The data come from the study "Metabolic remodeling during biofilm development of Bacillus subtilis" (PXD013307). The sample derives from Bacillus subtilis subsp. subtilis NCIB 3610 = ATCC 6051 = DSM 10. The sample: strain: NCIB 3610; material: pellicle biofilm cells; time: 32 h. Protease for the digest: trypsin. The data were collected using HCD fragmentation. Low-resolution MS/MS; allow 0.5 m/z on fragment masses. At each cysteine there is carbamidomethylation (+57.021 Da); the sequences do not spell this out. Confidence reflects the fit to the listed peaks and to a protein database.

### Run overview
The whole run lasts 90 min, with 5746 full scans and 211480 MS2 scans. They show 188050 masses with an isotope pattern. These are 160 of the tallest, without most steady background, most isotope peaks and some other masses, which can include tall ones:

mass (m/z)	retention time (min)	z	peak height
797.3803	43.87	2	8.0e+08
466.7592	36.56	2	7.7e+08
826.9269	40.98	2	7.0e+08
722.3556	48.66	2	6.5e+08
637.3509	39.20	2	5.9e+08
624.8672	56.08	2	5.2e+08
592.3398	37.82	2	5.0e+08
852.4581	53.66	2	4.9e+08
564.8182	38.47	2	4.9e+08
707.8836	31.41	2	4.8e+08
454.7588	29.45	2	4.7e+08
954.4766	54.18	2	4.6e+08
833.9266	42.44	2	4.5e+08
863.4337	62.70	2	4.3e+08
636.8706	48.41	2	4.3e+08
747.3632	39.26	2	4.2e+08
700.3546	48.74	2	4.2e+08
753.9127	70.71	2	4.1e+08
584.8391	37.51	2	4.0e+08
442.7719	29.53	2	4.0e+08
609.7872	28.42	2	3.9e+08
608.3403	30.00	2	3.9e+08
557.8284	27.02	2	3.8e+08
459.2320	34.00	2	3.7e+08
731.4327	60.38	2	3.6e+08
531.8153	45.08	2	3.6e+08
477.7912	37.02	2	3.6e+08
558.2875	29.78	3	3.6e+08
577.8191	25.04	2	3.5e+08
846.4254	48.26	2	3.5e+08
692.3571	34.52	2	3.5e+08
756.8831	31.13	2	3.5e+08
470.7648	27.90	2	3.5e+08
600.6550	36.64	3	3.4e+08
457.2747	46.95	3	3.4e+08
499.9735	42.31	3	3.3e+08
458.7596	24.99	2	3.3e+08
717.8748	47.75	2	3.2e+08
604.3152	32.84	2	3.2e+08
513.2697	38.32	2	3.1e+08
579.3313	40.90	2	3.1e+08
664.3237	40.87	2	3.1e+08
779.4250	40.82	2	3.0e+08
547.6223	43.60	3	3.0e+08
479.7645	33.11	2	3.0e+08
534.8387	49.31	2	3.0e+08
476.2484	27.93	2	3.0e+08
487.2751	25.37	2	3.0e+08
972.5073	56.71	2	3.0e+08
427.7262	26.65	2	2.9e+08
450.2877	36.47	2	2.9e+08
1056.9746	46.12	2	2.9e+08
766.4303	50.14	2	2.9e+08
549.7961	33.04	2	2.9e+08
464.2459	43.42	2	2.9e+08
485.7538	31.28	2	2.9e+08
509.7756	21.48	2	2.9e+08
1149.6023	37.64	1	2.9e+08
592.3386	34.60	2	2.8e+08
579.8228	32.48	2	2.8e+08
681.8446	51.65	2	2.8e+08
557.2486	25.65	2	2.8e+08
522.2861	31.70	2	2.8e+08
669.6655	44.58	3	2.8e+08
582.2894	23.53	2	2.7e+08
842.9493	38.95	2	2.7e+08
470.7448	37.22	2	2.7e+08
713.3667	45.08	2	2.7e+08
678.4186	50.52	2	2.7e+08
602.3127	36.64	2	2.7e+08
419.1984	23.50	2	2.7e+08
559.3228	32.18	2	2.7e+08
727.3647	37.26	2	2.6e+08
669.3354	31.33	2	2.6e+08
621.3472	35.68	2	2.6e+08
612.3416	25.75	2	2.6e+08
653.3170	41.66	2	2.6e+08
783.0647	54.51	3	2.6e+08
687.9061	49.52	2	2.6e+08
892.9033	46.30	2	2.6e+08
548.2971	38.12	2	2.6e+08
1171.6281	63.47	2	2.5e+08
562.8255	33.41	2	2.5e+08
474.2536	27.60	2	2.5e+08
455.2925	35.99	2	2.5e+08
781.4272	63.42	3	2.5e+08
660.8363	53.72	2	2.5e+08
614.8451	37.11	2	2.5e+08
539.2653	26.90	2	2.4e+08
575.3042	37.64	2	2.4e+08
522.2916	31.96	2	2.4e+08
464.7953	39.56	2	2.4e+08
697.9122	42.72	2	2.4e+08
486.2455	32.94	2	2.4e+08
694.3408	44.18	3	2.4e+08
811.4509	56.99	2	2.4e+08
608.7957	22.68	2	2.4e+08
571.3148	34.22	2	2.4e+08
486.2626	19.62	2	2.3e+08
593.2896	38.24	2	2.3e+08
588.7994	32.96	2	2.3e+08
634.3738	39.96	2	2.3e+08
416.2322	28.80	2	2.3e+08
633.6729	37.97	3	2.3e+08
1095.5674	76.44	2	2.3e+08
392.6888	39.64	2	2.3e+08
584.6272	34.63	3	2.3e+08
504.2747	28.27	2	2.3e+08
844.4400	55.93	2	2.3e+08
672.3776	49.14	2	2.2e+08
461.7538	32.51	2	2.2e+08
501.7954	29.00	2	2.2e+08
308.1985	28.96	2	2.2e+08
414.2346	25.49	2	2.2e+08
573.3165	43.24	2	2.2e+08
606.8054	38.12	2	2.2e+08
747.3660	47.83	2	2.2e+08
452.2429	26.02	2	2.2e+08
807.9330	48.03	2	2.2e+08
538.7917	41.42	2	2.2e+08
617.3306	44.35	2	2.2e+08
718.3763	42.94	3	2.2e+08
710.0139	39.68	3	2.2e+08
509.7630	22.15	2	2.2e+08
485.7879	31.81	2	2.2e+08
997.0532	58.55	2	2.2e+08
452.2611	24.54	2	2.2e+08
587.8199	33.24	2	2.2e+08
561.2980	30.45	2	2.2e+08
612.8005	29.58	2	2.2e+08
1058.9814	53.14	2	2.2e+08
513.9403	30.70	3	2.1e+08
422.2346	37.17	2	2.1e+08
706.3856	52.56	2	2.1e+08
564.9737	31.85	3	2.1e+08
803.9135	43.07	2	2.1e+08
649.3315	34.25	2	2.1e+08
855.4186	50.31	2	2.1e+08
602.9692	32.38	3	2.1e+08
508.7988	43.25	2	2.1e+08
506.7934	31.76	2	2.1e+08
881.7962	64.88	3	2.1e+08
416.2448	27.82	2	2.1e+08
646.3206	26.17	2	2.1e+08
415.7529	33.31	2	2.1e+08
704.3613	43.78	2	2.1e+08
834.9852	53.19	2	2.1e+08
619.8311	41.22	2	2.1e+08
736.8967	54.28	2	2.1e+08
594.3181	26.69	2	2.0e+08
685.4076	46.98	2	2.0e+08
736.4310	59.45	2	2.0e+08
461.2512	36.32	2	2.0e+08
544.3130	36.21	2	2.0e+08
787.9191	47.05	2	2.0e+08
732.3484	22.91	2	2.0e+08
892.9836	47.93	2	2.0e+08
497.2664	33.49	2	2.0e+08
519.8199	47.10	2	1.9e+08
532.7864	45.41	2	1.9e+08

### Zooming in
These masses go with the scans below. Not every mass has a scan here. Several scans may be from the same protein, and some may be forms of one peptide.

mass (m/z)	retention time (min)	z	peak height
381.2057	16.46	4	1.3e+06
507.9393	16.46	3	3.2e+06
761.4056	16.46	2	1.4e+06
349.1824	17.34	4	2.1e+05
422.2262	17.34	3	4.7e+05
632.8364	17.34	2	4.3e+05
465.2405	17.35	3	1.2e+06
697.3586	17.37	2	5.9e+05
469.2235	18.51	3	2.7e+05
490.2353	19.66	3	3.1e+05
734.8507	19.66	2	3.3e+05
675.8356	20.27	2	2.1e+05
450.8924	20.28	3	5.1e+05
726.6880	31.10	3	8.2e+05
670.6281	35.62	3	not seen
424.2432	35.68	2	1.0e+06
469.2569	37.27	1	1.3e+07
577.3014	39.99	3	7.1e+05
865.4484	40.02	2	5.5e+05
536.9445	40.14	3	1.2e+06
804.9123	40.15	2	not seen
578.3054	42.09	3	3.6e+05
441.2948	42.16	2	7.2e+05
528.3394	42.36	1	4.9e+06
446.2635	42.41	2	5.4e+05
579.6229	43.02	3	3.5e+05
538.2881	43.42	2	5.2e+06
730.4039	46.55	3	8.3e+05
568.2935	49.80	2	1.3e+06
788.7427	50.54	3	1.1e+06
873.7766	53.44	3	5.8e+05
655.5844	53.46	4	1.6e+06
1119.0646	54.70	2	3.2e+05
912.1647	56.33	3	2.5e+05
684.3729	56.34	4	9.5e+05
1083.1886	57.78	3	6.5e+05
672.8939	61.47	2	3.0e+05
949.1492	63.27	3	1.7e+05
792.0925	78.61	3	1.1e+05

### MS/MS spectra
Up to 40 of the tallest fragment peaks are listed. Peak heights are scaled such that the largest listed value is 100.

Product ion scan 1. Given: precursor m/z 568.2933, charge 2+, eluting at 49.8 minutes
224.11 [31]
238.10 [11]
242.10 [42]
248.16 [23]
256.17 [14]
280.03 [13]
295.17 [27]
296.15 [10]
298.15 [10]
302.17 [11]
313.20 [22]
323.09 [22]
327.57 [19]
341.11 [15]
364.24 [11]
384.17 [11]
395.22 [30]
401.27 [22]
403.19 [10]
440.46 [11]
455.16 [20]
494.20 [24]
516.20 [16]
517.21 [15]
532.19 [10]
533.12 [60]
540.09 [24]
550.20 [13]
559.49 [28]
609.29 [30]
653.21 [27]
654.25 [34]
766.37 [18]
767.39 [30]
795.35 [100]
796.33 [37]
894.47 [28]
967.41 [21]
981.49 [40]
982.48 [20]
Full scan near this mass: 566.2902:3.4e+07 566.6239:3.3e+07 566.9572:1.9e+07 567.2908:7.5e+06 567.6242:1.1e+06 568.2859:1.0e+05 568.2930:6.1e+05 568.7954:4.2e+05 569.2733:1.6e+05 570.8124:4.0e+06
Assigned peaks:
ion	m/z
y2	248.16
y3	395.22
y4	494.20
y5	609.29
y6	795.35
y7	894.47
y8	981.49
b3	242.10
b4	341.11
b3-18	224.11
b4-18	323.09
a4	313.20
precursor-18(2+)	559.49
y6 M+1	796.33
y8 M+1	982.48
Putative peptide: GPSVWDVFTK 99%
Protein: Aryl-phospho-beta-D-glucosidase BglC (bglC, P42403)

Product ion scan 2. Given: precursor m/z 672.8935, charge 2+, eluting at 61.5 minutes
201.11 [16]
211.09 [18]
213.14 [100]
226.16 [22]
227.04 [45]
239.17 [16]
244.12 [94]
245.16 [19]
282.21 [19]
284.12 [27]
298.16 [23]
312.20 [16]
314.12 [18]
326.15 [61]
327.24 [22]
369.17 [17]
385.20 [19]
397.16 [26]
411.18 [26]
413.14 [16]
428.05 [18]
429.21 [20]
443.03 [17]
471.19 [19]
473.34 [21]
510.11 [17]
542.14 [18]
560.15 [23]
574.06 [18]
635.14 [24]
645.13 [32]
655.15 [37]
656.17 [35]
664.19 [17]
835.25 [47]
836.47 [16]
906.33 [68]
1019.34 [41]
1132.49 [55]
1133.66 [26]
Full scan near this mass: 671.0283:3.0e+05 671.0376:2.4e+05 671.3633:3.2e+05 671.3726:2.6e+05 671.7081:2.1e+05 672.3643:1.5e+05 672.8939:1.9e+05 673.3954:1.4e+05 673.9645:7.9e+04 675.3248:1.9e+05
Assigned peaks:
ion	m/z
y2	244.12
y5	635.14
y7	835.25
y8	906.33
y9	1019.34
y10	1132.49
b2	213.14
b3	326.15
b5	510.11
y2-18	226.16
y2-17	227.04
y4-17	471.19
a3	298.16
a4	411.18
y10 M+1	1133.66
Putative peptide: VILLASLFEDPK 99%
Protein: Type II methyltransferase M2.BsuMI (ydiP, O34680)

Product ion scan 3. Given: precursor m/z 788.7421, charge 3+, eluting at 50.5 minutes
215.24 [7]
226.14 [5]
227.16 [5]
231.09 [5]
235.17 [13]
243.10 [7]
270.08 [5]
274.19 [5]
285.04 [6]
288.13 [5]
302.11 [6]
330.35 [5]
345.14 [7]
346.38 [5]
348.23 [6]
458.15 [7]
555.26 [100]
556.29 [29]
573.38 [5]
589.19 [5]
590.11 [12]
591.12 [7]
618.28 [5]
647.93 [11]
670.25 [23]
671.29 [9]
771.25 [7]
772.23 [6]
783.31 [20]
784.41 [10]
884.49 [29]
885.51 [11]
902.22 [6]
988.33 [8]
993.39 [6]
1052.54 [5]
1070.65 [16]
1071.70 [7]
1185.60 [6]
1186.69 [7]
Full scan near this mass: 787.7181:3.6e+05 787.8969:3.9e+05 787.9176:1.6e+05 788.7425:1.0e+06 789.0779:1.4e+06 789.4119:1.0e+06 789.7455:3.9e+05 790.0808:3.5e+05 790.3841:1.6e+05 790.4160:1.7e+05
Assigned peaks:
ion	m/z
y2	288.13
y3	345.14
y4	458.15
y5	555.26
y6	670.25
y7	783.31
y8	884.49
y9	1070.65
y10	1185.60
b2	243.10
b9	993.39
b11(2+)	647.93
y2-18	270.08
b2-17	226.14
b5 or b10(2+)	590.11
y5 M+1	556.29
y6 M+1	671.29
y7 M+1	784.41
y8 M+1	885.51
y9 M+1	1071.70
Putative peptide: KNPHLTTSNWDWTIDPIGLR 99%
Protein: Aryl-phospho-beta-D-glucosidase BglC (bglC, P42403)

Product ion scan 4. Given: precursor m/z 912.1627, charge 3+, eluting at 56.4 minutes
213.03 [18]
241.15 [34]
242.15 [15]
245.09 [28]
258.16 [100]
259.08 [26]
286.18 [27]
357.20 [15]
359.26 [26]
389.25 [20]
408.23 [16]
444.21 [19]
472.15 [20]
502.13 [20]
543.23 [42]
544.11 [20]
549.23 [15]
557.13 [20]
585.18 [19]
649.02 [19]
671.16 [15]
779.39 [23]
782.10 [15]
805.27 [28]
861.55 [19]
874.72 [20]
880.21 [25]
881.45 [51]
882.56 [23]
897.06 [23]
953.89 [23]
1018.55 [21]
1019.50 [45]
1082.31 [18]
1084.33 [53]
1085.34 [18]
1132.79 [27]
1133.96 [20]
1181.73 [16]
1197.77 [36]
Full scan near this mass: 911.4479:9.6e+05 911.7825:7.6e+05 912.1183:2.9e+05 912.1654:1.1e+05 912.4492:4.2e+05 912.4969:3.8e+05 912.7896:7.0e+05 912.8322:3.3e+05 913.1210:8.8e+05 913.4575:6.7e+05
Assigned peaks:
ion	m/z
y5	543.23
y8	881.45
y9	1018.55
y14(2+)	805.27
y15(2+)	861.55
y16(2+)	897.06
y17(2+)	953.89
y19(2+)	1082.31
b2	286.18
b3	357.20
a2	258.16
y20(2+) or y10	1132.79
y5 M+1	544.11
y8 M+1	882.56
Putative peptide: WVANTEQIAISEFLNHPLKPLSAR 99%
Protein: Type II methyltransferase M2.BsuMI (ydiP, O34680)

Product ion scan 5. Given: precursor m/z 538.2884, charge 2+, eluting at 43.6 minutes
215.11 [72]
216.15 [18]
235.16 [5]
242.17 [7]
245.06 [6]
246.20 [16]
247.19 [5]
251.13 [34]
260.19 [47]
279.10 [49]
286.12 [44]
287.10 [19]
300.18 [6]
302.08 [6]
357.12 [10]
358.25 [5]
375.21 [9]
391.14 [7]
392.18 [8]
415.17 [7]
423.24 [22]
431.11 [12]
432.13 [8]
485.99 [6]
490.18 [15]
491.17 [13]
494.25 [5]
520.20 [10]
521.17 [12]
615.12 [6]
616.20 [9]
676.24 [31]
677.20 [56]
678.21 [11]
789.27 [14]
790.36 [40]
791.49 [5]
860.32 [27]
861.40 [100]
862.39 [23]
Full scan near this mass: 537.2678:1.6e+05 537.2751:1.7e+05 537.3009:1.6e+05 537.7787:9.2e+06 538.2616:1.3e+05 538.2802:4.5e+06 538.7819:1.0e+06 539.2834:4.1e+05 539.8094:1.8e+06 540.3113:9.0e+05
Assigned peaks: none
Putative peptide: unidentified

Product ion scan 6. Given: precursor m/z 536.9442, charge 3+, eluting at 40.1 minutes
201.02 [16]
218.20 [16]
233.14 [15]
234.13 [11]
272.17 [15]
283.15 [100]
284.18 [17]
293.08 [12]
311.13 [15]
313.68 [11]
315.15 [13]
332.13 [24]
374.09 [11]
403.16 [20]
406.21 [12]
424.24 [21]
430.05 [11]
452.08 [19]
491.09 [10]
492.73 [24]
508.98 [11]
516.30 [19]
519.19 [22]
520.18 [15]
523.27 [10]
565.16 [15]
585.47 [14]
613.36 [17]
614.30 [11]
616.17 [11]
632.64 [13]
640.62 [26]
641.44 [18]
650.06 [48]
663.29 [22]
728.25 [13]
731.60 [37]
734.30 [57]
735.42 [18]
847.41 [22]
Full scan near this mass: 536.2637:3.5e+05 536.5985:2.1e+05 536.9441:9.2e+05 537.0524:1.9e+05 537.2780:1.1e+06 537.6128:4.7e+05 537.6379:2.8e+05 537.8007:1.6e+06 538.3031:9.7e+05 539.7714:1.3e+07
Assigned peaks:
ion	m/z
y2	218.20
y3	332.13
y4	403.16
y5	516.30
y6	663.29
y7	734.30
y8	847.41
y8(2+)	424.24
y9(2+)	492.73
y11(2+)	585.47
y12(2+)	650.06
y13(2+)	731.60
b2	311.13
y2-17	201.02
y3-17	315.15
b2-18	293.08
a2	283.15
y7 M+1	735.42
Putative peptide: FYEANHIAFLANAK 99%
Protein: Aryl-phospho-beta-D-glucosidase BglC (bglC, P42403)

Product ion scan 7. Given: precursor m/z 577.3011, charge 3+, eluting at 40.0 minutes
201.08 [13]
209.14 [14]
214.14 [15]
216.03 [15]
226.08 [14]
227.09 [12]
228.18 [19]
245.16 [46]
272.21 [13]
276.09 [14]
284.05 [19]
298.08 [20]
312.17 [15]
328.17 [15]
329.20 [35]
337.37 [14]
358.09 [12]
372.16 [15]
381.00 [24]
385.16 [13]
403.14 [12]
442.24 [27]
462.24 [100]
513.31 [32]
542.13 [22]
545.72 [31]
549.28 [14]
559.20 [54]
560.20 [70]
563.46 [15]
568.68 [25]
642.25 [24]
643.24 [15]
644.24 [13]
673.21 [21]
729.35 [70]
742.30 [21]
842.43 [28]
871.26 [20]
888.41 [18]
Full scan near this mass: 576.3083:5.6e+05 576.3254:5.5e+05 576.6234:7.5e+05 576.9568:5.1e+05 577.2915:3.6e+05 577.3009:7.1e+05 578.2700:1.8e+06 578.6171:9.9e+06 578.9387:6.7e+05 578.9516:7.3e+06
Assigned peaks:
ion	m/z
y2	272.21
y3	329.20
y4	442.24
y5	513.31
y6	642.25
y7	729.35
y8	842.43
b2	209.14
b3	372.16
b5	560.20
b6	673.21
b6(2+)	337.37
b8	888.41
y3-17	312.17
b5-18	542.13
b7-18	742.30
Putative peptide: HAYSTISQLSEAIGPR 99%
Protein: Aminopeptidase YwaD (ywaD, P25152)

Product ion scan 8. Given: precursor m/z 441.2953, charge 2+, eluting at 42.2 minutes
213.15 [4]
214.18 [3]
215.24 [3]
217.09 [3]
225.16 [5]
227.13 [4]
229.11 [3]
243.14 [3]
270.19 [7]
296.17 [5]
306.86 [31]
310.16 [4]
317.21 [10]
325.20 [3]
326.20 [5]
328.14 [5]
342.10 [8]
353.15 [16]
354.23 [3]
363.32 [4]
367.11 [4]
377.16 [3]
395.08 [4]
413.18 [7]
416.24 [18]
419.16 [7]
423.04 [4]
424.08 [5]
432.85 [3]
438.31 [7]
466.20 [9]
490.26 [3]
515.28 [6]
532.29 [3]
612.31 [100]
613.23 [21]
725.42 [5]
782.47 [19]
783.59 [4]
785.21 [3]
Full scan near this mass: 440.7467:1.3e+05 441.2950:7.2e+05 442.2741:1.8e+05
Assigned peaks:
ion	m/z
y3	317.21
y4	416.24
y5	515.28
y6	612.31
y6(2+)	306.86
y7	725.42
y8	782.47
b3	270.19
b4	367.11
b5	466.20
y2-17	243.14
y6 M+1	613.23
y8 M+1	783.59
Putative peptide: VGIPVVGIK 99%
Protein: Aminopeptidase YwaD (ywaD, P25152)

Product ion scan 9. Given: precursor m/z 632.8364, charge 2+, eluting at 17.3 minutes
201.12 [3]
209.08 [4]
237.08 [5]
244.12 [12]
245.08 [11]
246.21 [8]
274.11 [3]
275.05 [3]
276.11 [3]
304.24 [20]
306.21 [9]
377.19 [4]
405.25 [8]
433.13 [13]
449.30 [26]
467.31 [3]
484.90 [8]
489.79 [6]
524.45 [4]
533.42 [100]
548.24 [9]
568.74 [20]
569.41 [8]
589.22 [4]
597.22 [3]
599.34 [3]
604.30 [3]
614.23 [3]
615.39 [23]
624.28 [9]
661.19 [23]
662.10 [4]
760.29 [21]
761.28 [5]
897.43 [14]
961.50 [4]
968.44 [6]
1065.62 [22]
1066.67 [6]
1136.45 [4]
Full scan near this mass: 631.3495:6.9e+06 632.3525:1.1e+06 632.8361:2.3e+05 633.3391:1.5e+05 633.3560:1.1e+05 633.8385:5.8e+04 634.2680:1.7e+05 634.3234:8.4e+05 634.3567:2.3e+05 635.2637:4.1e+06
Assigned peaks:
ion	m/z
y2	304.24
y3	433.13
y4	548.24
y5	661.19
y6	760.29
y7	897.43
y7(2+)	449.30
y8	968.44
y8(2+)	484.90
y9	1065.62
y9(2+)	533.42
y10	1136.45
y10(2+)	568.74
b6	604.30
b9	961.50
y5 M+1	662.10
y6 M+1	761.28
y9 M+1	1066.67
Putative peptide: KAPAHVIDEER 99%
Protein: Valine--tRNA ligase (valS, Q05873)

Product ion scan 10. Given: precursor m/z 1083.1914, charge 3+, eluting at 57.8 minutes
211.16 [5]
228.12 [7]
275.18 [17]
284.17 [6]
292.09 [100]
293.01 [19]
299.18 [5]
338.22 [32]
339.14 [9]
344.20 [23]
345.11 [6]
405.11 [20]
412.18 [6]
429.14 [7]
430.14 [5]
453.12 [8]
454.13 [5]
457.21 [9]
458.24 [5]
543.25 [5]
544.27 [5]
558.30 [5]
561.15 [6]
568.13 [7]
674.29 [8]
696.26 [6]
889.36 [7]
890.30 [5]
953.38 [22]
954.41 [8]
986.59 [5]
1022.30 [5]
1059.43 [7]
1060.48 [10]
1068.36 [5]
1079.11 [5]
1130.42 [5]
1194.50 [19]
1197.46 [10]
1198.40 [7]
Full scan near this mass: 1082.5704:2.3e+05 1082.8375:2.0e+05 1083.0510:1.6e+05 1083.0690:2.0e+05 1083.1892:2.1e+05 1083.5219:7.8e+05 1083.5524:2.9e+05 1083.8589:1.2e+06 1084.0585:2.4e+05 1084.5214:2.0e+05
Assigned peaks:
ion	m/z
y2	338.22
y3	453.12
y4	568.13
y5	696.26
y8	953.38
y9	1068.36
y10	1197.46
y19(2+)	1079.11
y21(2+)	1194.50
b2	292.09
b3	405.11
b2-17	275.18
y8 M+1	954.41
y10 M+1	1198.40
Putative peptide: YQLPVFITENGLGEFDKVEDGTVQDDYR 90%
Protein: Aryl-phospho-beta-D-glucosidase BglC (bglC, P42403)

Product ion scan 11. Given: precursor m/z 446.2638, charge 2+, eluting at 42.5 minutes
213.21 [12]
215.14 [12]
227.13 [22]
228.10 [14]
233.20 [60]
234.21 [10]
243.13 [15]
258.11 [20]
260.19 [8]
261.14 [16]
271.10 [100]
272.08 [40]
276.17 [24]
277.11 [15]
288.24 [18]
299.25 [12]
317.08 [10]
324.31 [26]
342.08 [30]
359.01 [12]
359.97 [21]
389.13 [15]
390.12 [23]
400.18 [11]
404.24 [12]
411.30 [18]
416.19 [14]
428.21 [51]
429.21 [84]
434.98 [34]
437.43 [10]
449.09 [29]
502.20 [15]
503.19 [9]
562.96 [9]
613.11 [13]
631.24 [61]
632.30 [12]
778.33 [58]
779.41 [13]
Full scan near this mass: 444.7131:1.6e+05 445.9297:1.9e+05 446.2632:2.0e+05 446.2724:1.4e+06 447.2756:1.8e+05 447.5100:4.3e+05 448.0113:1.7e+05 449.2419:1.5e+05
Assigned peaks:
ion	m/z
y2	276.17
y3	389.13
y4	502.20
y5	631.24
y6	778.33
b2	261.14
b3	390.12
y2-18	258.11
b2-18	243.13
a2	233.20
precursor-18(2+)	437.43
y5 M+1	632.30
y6 M+1	779.41
Putative peptide: LFELIEK 99%
Protein: Type II methyltransferase M2.BsuMI (ydiP, O34680)

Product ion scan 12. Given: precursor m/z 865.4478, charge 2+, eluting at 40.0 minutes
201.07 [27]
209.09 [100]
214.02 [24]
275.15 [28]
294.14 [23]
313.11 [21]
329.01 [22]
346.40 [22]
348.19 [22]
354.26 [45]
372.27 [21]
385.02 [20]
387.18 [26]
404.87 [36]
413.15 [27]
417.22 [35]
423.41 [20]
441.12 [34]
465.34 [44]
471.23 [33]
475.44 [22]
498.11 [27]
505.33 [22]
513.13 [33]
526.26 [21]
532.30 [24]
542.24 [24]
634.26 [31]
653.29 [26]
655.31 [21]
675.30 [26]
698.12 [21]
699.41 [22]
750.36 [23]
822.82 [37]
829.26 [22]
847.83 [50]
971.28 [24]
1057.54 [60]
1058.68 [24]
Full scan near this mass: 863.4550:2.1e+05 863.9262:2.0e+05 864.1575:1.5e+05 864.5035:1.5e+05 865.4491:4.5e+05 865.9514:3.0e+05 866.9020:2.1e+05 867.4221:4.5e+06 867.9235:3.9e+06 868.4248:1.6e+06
The same neutral mass as scan 7, at another charge and at about the same time. Recurring here: that scan's b2, b3, y3 and y5.
Assigned peaks:
ion	m/z
y3	329.01
y5	513.13
y10	1057.54
b2	209.09
b3	372.27
b3-18	354.26
b4-18	441.12
b5-18	542.24
b6-18	655.31
a5	532.30
y10 M+1	1058.68
Putative peptide: HAYSTISQLSEAIGPR 90%
Protein: Aminopeptidase YwaD (ywaD, P25152)

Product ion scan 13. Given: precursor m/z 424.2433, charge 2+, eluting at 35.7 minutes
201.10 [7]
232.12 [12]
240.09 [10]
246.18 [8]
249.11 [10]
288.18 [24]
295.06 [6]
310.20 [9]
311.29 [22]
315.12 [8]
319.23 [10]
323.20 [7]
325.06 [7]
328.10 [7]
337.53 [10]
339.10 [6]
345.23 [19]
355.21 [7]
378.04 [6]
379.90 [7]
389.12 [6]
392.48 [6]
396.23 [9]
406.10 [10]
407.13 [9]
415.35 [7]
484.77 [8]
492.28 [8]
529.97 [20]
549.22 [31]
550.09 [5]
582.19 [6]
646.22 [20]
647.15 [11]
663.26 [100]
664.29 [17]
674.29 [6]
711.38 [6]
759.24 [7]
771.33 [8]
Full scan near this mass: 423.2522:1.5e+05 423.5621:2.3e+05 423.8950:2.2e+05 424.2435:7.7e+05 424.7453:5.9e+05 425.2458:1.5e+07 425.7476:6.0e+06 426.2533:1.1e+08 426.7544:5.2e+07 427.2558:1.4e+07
Assigned peaks:
ion	m/z
y2	232.12
y3	345.23
y4	492.28
y5	549.22
y6	663.26
y6-17	646.22
b4-17	339.10
precursor-18(2+)	415.35
y5 M+1	550.09
y6-17 M+1	647.15
y6 M+1	664.29
Putative peptide: ALNGFLGR 98%
Protein: Type II methyltransferase M2.BsuMI (ydiP, O34680)

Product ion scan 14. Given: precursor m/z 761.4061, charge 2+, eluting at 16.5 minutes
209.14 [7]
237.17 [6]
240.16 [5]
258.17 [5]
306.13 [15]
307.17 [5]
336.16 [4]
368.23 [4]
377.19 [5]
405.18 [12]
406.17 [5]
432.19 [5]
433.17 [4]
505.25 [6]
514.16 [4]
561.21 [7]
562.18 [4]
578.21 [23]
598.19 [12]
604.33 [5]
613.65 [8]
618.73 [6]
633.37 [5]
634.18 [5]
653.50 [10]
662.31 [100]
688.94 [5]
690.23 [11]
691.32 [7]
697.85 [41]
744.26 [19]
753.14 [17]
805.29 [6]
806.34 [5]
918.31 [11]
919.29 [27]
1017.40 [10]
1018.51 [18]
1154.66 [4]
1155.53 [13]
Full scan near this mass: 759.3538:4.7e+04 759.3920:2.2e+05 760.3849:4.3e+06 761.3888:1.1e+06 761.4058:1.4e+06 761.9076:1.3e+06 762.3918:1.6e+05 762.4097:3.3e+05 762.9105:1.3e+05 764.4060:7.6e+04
Relative to scan 9, this peptide measures about 257.14 Da heavier. The peaks in common include that scan's b6. Moved by the same mass: scan 9's y2 to 561.21 (y4 here), y3 to 690.23 (y5 here), y4 to 805.29 (y6 here), y5 to 918.31 (y7 here), y6 to 1017.40 (y8 here).
Assigned peaks:
ion	m/z
y3	432.19
y4	561.21
y5	690.23
y6	805.29
y7	918.31
y8	1017.40
y9(2+)	578.21
y11(2+)	662.31
y12(2+)	697.85
b4	368.23
b5	505.25
b6	604.33
y2-18	258.17
precursor-17(2+)	753.14
Putative peptide: KAPAHVIDEEREK 99%
Protein: Valine--tRNA ligase (valS, Q05873)

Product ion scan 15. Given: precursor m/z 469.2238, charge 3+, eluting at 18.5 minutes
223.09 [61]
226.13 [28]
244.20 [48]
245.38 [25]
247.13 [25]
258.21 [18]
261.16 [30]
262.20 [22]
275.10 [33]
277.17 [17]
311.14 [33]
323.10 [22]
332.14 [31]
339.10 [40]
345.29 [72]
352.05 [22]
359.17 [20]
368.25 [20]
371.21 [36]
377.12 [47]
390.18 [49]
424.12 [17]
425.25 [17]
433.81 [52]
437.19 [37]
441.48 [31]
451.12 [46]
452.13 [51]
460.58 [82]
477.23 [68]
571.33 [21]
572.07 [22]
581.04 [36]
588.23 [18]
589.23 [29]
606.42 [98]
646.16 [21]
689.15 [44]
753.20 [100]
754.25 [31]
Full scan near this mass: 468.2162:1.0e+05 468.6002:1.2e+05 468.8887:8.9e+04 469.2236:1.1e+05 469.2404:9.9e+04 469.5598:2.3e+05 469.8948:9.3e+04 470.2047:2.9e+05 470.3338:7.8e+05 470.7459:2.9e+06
Assigned peaks: none
Putative peptide: no peptide assigned

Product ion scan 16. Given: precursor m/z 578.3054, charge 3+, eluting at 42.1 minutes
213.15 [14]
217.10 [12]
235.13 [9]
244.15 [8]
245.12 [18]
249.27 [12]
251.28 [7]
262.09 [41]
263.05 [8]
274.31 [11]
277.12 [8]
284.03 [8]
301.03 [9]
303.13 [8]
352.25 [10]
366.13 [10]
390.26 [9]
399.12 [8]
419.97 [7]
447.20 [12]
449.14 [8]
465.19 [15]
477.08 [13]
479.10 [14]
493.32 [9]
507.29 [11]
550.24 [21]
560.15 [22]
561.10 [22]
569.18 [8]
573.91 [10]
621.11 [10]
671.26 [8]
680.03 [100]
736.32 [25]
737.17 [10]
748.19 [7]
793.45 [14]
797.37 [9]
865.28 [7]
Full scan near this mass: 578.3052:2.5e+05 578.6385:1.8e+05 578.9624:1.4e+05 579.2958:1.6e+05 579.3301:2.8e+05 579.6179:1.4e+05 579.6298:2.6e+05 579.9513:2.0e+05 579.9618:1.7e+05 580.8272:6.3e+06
Assigned peaks:
ion	m/z
y3	303.13
y4	390.26
y5	477.08
y8	748.19
y11(2+)	573.91
y13(2+)	680.03
y14(2+)	736.32
y15(2+)	793.45
b2	262.09
b8(2+)	493.32
b2-18	244.15
b2-17	245.12
b5-18	569.18
Putative peptide: FNIPDRLEGTLSSAGR 99%
Protein: Aminopeptidase YwaD (ywaD, P25152)

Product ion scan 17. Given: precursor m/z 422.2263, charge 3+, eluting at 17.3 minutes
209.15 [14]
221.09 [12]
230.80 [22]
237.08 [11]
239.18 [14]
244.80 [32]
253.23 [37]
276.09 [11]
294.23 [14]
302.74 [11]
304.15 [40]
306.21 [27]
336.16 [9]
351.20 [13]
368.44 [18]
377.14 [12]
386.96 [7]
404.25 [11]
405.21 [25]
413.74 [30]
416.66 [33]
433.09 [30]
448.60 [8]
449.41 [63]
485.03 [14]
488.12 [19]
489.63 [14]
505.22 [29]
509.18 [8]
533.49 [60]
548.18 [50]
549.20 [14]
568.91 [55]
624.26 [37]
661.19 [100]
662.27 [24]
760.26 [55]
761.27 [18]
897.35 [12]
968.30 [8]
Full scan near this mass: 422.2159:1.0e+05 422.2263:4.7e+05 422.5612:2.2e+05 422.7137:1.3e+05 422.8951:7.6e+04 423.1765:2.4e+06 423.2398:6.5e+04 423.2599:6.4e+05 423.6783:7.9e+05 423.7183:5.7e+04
The same neutral mass as scan 9, at another charge and at about the same time. Shared peaks include that scan's y5, y6, y7, y7(2+), y8, y8(2+), y9(2+) and y10(2+).
Assigned peaks:
ion	m/z
y2	304.15
y3	433.09
y4	548.18
y5	661.19
y6	760.26
y7	897.35
y7(2+)	449.41
y8	968.30
y8(2+)	485.03
y9(2+)	533.49
y10(2+)	568.91
b5	505.22
b5(2+)	253.23
b6(2+)	302.74
y4 M+1	549.20
y5 M+1	662.27
y6 M+1	761.27
Putative peptide: KAPAHVIDEER 99%
Protein: Valine--tRNA ligase (valS, Q05873)

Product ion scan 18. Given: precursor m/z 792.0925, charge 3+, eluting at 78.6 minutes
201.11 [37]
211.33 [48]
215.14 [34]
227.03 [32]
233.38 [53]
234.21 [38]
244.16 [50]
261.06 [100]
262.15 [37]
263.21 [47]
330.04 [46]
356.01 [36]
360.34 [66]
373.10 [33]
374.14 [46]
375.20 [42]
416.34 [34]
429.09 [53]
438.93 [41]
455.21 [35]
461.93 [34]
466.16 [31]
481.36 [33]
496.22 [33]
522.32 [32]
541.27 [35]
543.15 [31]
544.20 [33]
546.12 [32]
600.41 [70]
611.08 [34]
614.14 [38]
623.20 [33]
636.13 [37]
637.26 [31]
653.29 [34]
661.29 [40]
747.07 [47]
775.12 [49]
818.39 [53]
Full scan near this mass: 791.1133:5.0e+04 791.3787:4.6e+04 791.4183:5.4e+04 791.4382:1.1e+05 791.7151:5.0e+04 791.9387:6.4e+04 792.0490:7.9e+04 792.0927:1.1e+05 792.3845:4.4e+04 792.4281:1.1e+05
Assigned peaks: none
Putative peptide: no peptide assigned

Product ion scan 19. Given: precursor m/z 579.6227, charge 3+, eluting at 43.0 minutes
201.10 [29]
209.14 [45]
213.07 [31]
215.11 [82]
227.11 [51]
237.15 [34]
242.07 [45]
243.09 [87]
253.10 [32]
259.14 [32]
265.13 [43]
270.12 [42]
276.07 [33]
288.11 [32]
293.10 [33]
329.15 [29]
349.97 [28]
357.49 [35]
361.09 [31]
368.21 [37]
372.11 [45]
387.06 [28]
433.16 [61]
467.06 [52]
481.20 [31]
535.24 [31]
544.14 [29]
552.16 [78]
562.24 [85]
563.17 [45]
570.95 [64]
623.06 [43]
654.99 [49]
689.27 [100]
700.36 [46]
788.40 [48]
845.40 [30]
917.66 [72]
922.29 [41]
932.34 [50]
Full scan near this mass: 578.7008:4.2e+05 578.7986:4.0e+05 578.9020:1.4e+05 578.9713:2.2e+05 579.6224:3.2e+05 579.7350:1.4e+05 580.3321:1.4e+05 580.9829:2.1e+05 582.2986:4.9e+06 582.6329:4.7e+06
Assigned peaks: none
Putative peptide: none found

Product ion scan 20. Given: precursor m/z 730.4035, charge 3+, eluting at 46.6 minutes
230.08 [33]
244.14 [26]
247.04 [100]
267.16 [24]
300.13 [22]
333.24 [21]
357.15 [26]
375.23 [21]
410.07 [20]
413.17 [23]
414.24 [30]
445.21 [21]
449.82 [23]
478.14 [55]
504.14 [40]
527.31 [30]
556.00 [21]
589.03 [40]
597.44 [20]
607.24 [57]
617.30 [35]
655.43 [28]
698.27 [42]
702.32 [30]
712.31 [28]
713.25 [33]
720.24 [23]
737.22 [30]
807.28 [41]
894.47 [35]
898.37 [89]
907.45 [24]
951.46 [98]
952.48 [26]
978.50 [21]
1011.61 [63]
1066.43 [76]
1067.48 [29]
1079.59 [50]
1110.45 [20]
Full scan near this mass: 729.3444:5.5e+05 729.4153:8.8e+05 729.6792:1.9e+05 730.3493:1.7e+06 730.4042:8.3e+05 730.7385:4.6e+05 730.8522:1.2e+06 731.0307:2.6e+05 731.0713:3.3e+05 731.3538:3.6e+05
Assigned peaks:
ion	m/z
y4	445.21
y6	737.22
y8	907.45
y9	978.50
y10	1079.59
b4	527.31
b5	655.43
b8	898.37
b8(2+)	449.82
b9	1011.61
b10	1110.45
b10(2+)	556.00
y3-17	357.15
y6-17	720.24
b11-18(2+)	597.44
Putative peptide: ERLQQAGDLVTAAVYEAVKK 99%
Protein: Aminopeptidase YwaD (ywaD, P25152)

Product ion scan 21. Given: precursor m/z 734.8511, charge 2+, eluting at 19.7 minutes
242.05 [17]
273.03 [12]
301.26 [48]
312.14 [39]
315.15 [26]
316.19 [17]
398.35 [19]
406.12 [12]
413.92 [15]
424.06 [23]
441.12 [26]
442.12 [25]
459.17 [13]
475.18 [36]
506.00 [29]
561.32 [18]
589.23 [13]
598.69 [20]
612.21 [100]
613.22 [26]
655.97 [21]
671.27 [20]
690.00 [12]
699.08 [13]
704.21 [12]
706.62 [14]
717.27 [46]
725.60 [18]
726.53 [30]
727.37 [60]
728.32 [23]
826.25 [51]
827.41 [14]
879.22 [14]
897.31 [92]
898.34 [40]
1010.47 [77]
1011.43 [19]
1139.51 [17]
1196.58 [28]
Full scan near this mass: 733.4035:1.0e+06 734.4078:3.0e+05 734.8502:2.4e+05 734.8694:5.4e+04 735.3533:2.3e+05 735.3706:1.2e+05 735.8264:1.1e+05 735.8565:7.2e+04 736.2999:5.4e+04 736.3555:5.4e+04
Assigned peaks:
ion	m/z
y2	312.14
y3	475.18
y4	612.21
y5	727.37
y6	826.25
y6(2+)	413.92
y7	897.31
y8	1010.47
y8(2+)	506.00
y10	1196.58
y10(2+)	598.69
y11(2+)	655.97
y12(2+)	706.62
b3	273.03
b5	459.17
y9-18(2+)	561.32
b5-18	441.12
y9 or b11-18	1139.51
precursor-18(2+)	725.60
y4 M+1	613.22
y5 M+1	728.32
y6 M+1	827.41
y7 M+1	898.34
y8 M+1	1011.43
Putative peptide: GTNGEIAVDHYHR 99%
Protein: Aryl-phospho-beta-D-glucosidase BglC (bglC, P42403)

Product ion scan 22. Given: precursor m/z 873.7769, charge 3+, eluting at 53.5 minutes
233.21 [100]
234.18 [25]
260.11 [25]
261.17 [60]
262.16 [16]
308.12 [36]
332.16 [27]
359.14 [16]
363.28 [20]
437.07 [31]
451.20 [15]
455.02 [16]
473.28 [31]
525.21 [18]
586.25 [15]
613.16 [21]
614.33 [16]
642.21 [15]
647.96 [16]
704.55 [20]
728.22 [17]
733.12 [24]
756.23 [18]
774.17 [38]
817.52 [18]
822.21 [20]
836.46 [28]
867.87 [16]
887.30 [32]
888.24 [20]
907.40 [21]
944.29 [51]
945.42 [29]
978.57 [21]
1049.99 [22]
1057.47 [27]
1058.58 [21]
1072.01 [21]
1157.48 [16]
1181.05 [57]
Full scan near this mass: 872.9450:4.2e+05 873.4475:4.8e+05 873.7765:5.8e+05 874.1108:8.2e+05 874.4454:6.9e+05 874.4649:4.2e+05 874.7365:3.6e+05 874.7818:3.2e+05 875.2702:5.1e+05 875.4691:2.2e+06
Assigned peaks:
ion	m/z
y3	363.28
y5	613.16
y6	728.22
b2	261.17
b3	332.16
b9	978.57
a2	233.21
a4	451.20
precursor-18(3+)	867.87
Putative peptide: FIAFGAEELGLLGSSHYVDHLSEK 90%
Protein: Aminopeptidase YwaD (ywaD, P25152)

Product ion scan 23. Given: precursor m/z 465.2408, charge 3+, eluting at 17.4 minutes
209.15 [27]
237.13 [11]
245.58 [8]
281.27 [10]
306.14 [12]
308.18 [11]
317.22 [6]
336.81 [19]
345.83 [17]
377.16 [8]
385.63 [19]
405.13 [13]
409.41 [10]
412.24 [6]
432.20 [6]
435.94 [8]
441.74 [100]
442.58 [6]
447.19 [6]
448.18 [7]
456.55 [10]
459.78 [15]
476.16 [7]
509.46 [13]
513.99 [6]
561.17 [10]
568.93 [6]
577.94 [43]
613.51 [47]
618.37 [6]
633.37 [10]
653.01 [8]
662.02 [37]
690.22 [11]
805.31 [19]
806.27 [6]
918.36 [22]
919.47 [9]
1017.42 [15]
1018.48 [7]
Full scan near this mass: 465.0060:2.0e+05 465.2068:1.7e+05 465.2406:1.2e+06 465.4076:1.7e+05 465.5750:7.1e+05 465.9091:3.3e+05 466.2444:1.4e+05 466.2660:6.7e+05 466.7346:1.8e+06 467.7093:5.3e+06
Compared with scan 14, the neutral mass is about 128.10 Da lighter. Recurring here: that scan's y3, y4, y5, y6, y7, y8, y9(2+) and y11(2+). Moved by the same mass: scan 14's b5 to 377.16 (b4 here), b6 to 476.16 (b5 here).
Assigned peaks:
ion	m/z
y3	432.20
y4	561.17
y4(2+)	281.27
y5	690.22
y5(2+)	345.83
y6	805.31
y7	918.36
y7(2+)	459.78
y8	1017.42
y8(2+)	509.46
y9(2+)	577.94
y9(3+)	385.63
y10(2+)	613.51
y10(3+)	409.41
y11(2+)	662.02
y11(3+)	441.74
b4	377.16
b5	476.16
y9-18(2+)	568.93
a5	448.18
y6 M+1	806.27
y7 M+1	919.47
y8 M+1	1018.48
Putative peptide: APAHVIDEEREK 99%
Protein: Valine--tRNA ligase (valS, Q05873)

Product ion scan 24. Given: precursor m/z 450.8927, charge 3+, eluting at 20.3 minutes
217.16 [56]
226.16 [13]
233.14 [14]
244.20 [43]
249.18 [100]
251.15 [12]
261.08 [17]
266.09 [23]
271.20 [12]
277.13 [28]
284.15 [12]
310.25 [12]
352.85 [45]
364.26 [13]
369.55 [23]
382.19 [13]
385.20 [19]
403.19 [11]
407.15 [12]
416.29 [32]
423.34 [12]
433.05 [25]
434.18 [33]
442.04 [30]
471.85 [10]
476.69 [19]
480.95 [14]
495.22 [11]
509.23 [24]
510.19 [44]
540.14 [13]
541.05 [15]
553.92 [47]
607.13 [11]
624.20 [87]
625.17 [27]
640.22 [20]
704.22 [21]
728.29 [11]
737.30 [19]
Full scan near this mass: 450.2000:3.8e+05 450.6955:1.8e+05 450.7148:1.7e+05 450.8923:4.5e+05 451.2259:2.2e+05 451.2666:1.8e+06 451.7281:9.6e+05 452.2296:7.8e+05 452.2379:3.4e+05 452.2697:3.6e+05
Assigned peaks:
ion	m/z
y2	244.20
y5	607.13
y6	704.22
y6(2+)	352.85
y9(2+)	553.92
b3	382.19
b4	510.19
b6(3+)	249.18
b8(2+)	480.95
y2-18	226.16
b8-18(2+)	471.85
a2	217.16
Putative peptide: MIHQHPESFPK 99%
Protein: Aryl-phospho-beta-D-glucosidase BglC (bglC, P42403)

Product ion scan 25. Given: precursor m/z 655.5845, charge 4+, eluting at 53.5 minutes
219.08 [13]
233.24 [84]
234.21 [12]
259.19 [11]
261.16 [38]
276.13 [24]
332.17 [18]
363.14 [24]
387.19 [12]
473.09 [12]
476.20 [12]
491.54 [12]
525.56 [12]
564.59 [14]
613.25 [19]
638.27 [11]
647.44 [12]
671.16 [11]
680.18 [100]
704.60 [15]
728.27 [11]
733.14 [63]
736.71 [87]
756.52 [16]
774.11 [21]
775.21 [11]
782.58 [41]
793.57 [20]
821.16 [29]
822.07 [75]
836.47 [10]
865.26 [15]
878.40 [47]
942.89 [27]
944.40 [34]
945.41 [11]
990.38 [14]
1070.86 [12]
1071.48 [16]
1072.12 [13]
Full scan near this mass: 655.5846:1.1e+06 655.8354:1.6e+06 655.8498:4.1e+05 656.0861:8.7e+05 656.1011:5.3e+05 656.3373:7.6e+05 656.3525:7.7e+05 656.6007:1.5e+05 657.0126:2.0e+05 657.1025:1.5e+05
Same neutral mass as scan 22, at another charge and at about the same time. The peaks in common include that scan's b2, b3, y3, y5 and y6.
Assigned peaks:
ion	m/z
y2	276.13
y3	363.14
y4	476.20
y5	613.25
y6	728.27
y8	990.38
y12(2+)	680.18
y13(2+)	736.71
y13(3+)	491.54
y16(2+)	878.40
y17(2+)	942.89
y20(2+)	1071.48
b2	261.16
b3	332.17
b8	865.26
y2-17	259.19
a2	233.24
Putative peptide: FIAFGAEELGLLGSSHYVDHLSEK 99%
Protein: Aminopeptidase YwaD (ywaD, P25152)

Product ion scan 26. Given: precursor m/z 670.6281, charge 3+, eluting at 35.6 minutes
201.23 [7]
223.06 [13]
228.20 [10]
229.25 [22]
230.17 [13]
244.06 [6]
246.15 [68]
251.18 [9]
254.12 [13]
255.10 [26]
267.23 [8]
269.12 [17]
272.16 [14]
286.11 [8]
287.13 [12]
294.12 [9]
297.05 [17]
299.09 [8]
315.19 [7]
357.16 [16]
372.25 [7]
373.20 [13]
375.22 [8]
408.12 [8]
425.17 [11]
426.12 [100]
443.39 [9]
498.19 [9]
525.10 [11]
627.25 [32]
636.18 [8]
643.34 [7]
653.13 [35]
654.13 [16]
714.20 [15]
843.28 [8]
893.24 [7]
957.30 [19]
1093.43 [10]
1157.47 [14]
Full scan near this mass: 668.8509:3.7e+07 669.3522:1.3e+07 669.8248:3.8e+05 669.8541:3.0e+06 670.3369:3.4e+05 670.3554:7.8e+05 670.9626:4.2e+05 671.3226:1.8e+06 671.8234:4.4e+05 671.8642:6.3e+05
Assigned peaks: none
Putative peptide: unidentified

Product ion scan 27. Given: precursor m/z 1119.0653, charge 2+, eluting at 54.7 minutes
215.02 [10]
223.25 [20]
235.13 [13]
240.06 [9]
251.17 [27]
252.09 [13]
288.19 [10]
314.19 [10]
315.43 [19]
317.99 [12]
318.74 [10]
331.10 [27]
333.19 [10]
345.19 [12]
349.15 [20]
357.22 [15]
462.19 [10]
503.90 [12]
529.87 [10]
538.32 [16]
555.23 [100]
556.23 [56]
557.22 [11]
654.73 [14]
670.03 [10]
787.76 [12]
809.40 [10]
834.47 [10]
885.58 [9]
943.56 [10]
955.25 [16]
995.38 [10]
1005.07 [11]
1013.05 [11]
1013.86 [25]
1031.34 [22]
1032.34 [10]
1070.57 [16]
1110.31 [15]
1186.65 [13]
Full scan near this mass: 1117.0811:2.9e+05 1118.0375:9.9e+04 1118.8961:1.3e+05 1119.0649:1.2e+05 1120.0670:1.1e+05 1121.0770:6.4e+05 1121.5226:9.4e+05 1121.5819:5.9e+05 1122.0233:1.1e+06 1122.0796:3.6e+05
Assigned peaks:
ion	m/z
y2	288.19
y3	345.19
y5	555.23
y9	1070.57
y17(2+)	1013.05
b3	349.15
b4	462.19
y5-17	538.32
b3-18	331.10
Putative peptide: NPHLTTSNWDWTIDPIGLR isolated at M+1 99%
Protein: Aryl-phospho-beta-D-glucosidase BglC (bglC, P42403)

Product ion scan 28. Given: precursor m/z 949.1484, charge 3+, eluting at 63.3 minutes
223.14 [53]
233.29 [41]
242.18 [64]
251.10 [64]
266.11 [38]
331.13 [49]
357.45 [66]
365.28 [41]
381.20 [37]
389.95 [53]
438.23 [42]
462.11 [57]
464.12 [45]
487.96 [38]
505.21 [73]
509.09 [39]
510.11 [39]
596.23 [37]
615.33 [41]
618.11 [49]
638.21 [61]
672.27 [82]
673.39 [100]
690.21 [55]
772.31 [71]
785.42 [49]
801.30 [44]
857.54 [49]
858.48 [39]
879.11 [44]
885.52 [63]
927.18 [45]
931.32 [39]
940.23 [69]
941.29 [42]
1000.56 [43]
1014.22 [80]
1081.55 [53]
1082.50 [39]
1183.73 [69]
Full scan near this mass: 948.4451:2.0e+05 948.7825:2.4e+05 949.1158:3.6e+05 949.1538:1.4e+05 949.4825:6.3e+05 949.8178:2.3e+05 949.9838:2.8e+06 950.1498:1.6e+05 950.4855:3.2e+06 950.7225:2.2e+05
Assigned peaks:
ion	m/z
y6	673.39
y7	772.31
y8	885.52
y9	1000.56
y18(2+)	1014.22
b13	1183.73
Putative peptide: CGSSVGIASPPAVWSPYEDIVGTINIR 60%
Protein: Type II methyltransferase M2.BsuMI (ydiP, O34680), if the peptide is right

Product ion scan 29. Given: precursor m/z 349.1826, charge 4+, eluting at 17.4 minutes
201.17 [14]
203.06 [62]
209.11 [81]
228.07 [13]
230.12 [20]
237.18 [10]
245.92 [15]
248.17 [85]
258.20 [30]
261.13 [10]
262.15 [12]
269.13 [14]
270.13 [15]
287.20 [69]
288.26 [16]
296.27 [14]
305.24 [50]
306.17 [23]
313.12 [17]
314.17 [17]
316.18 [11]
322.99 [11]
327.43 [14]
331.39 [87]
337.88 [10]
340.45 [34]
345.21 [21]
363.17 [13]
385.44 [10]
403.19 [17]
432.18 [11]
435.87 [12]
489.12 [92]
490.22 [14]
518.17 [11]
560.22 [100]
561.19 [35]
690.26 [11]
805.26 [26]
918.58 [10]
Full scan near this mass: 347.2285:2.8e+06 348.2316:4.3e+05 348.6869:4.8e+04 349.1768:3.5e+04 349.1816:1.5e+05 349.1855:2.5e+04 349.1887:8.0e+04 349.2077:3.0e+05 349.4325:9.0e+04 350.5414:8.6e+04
Same neutral mass as scan 23, in a different charge state and at about the same time. The peaks in common include scan 23's y3, y5, y6 and y7.
Assigned peaks:
ion	m/z
y3	432.18
y5	690.26
y6	805.26
y6(2+)	403.19
y7	918.58
b10(2+)	560.22
y2-18	258.20
Putative peptide: APAHVIDEEREK 99%
Protein: Valine--tRNA ligase (valS, Q05873)

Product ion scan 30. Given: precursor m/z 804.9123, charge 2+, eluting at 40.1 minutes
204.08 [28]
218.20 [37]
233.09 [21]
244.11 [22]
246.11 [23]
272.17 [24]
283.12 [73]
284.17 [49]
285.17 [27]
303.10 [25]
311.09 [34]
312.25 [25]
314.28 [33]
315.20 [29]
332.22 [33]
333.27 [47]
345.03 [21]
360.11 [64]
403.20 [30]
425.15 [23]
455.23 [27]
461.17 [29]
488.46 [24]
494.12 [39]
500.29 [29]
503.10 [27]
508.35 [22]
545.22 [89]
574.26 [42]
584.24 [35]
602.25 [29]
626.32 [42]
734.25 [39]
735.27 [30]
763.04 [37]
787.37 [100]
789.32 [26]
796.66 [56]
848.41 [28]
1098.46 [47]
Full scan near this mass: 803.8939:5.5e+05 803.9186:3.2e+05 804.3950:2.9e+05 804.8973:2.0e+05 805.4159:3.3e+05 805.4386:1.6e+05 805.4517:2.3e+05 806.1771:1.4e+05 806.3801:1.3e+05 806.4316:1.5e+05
The same neutral mass as scan 6, at another charge and at about the same time. The peaks in common include scan 6's b2, y2, y3, y4 and y7.
Assigned peaks:
ion	m/z
y2	218.20
y3	332.22
y4	403.20
y7	734.25
y10	1098.46
b2	311.09
y3-18	314.28
a2	283.12
Putative peptide: FYEANHIAFLANAK 90%
Protein: Aryl-phospho-beta-D-glucosidase BglC (bglC, P42403)

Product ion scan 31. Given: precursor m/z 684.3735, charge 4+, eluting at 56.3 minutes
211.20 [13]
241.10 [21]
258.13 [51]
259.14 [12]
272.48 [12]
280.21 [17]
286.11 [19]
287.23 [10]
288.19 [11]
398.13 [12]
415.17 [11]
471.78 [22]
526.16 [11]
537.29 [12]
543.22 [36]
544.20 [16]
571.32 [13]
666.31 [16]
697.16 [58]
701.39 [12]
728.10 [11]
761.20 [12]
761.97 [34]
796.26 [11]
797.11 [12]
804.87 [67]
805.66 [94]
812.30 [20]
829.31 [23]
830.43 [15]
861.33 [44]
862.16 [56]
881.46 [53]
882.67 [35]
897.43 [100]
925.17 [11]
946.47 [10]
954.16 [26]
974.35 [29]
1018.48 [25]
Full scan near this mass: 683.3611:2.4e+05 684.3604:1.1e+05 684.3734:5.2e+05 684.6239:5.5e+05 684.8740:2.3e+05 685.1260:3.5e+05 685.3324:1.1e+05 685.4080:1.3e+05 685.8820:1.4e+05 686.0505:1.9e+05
The same neutral mass as scan 4, in a different charge state and at about the same time. Shared peaks include scan 4's b2, y5, y8, y9, y14(2+), y15(2+) and y16(2+).
Assigned peaks:
ion	m/z
y5	543.22
y8	881.46
y9	1018.48
y12(2+)	697.16
y14(2+)	804.87
y15(2+)	861.33
y16(2+)	897.43
b2	286.11
b6	701.39
b7	829.31
b8(2+)	471.78
y5-17	526.16
b7-17	812.30
a2	258.13
y5 M+1	544.20
b7 M+1	830.43
Putative peptide: WVANTEQIAISEFLNHPLKPLSAR 99%
Protein: Type II methyltransferase M2.BsuMI (ydiP, O34680)

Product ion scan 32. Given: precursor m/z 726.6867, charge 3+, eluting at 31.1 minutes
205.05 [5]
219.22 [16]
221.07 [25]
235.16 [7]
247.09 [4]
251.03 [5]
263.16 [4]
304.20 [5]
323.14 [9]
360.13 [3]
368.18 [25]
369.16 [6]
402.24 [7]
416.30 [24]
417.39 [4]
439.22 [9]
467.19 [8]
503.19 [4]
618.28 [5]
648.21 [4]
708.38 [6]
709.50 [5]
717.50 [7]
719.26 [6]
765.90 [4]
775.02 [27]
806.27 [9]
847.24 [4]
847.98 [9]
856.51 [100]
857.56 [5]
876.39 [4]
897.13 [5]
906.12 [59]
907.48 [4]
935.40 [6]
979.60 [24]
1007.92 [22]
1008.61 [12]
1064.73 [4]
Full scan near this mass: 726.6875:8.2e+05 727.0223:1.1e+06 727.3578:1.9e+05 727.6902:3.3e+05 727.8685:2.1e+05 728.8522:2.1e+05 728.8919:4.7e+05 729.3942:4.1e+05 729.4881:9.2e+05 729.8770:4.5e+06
Assigned peaks:
ion	m/z
y3	416.30
y5	618.28
y6	719.26
y6(2+)	360.13
y7	806.27
y8	935.40
y13(2+)	775.02
y14(2+)	856.51
y15(2+)	906.12
y16(2+)	979.60
y17(2+)	1007.92
b2	221.07
b3	368.18
b4	467.19
y13-18(2+)	765.90
a4	439.22
b3 M+1	369.16
y3 M+1	417.39
Putative peptide: YGFVYVNRDEESTSDLKR 99%
Protein: Aryl-phospho-beta-D-glucosidase BglC (bglC, P42403)

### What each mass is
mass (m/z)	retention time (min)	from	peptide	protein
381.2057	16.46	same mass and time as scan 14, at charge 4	KAPAHVIDEEREK	valS
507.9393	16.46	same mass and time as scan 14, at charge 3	KAPAHVIDEEREK	valS
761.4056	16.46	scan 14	KAPAHVIDEEREK	valS
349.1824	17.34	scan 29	APAHVIDEEREK	valS
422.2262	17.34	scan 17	KAPAHVIDEER	valS
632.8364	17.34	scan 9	KAPAHVIDEER	valS
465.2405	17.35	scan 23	APAHVIDEEREK	valS
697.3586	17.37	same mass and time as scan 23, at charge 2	APAHVIDEEREK	valS
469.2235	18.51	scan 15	no label	-
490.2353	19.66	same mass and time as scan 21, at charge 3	GTNGEIAVDHYHR	bglC
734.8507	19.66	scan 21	GTNGEIAVDHYHR	bglC
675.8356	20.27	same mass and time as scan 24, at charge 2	MIHQHPESFPK	bglC
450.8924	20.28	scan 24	MIHQHPESFPK	bglC
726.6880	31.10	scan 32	YGFVYVNRDEESTSDLKR	bglC
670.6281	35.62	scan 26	no label	-
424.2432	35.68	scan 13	ALNGFLGR	ydiP
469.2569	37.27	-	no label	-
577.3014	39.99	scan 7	HAYSTISQLSEAIGPR	ywaD
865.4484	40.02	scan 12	HAYSTISQLSEAIGPR	ywaD
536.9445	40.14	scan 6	FYEANHIAFLANAK	bglC
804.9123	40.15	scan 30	FYEANHIAFLANAK	bglC
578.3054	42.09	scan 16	FNIPDRLEGTLSSAGR	ywaD
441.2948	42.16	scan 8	VGIPVVGIK	ywaD
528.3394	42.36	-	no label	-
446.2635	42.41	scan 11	LFELIEK	ydiP
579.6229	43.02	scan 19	no label	-
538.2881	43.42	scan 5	no label	-
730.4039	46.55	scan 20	ERLQQAGDLVTAAVYEAVKK	ywaD
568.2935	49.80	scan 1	GPSVWDVFTK	bglC
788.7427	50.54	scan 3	KNPHLTTSNWDWTIDPIGLR	bglC
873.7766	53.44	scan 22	FIAFGAEELGLLGSSHYVDHLSEK	ywaD
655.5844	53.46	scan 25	FIAFGAEELGLLGSSHYVDHLSEK	ywaD
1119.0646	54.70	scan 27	NPHLTTSNWDWTIDPIGLR isolated at M+1	bglC
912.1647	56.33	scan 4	WVANTEQIAISEFLNHPLKPLSAR	ydiP
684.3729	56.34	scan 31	WVANTEQIAISEFLNHPLKPLSAR	ydiP
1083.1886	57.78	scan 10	YQLPVFITENGLGEFDKVEDGTVQDDYR	bglC
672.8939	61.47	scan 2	VILLASLFEDPK	ydiP
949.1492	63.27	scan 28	CGSSVGIASPPAVWSPYEDIVGTINIR (uncertain)	ydiP, if the peptide is right
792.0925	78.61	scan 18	no label	-

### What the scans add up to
- Scans 1, 3, 6, 10, 21, 24, 27, 30 and 32: 8 peptides of Aryl-phospho-beta-D-glucosidase BglC (bglC, P42403). These scans cover residues 1-11, 34-43, 51-63, 194-207, 341-360, 370-397 and 440-457 of its 477 residues.
- Scans 2, 4, 11, 13 and 31: 4 peptides of Type II methyltransferase M2.BsuMI (ydiP, O34680). These scans cover residues 92-98, 158-169 and 330-361 of its 389 residues. Scan 28 may belong here too.
- Scans 7, 8, 12, 16, 20, 22 and 25: 5 peptides of Aminopeptidase YwaD (ywaD, P25152). These scans cover residues 47-62, 92-107, 194-202, 288-311 and 413-432 of its 455 residues.
- Scans 9, 14, 17, 23 and 29: 3 peptides of Valine--tRNA ligase (valS, Q05873). These scans cover residues 848-860 of its 880 residues.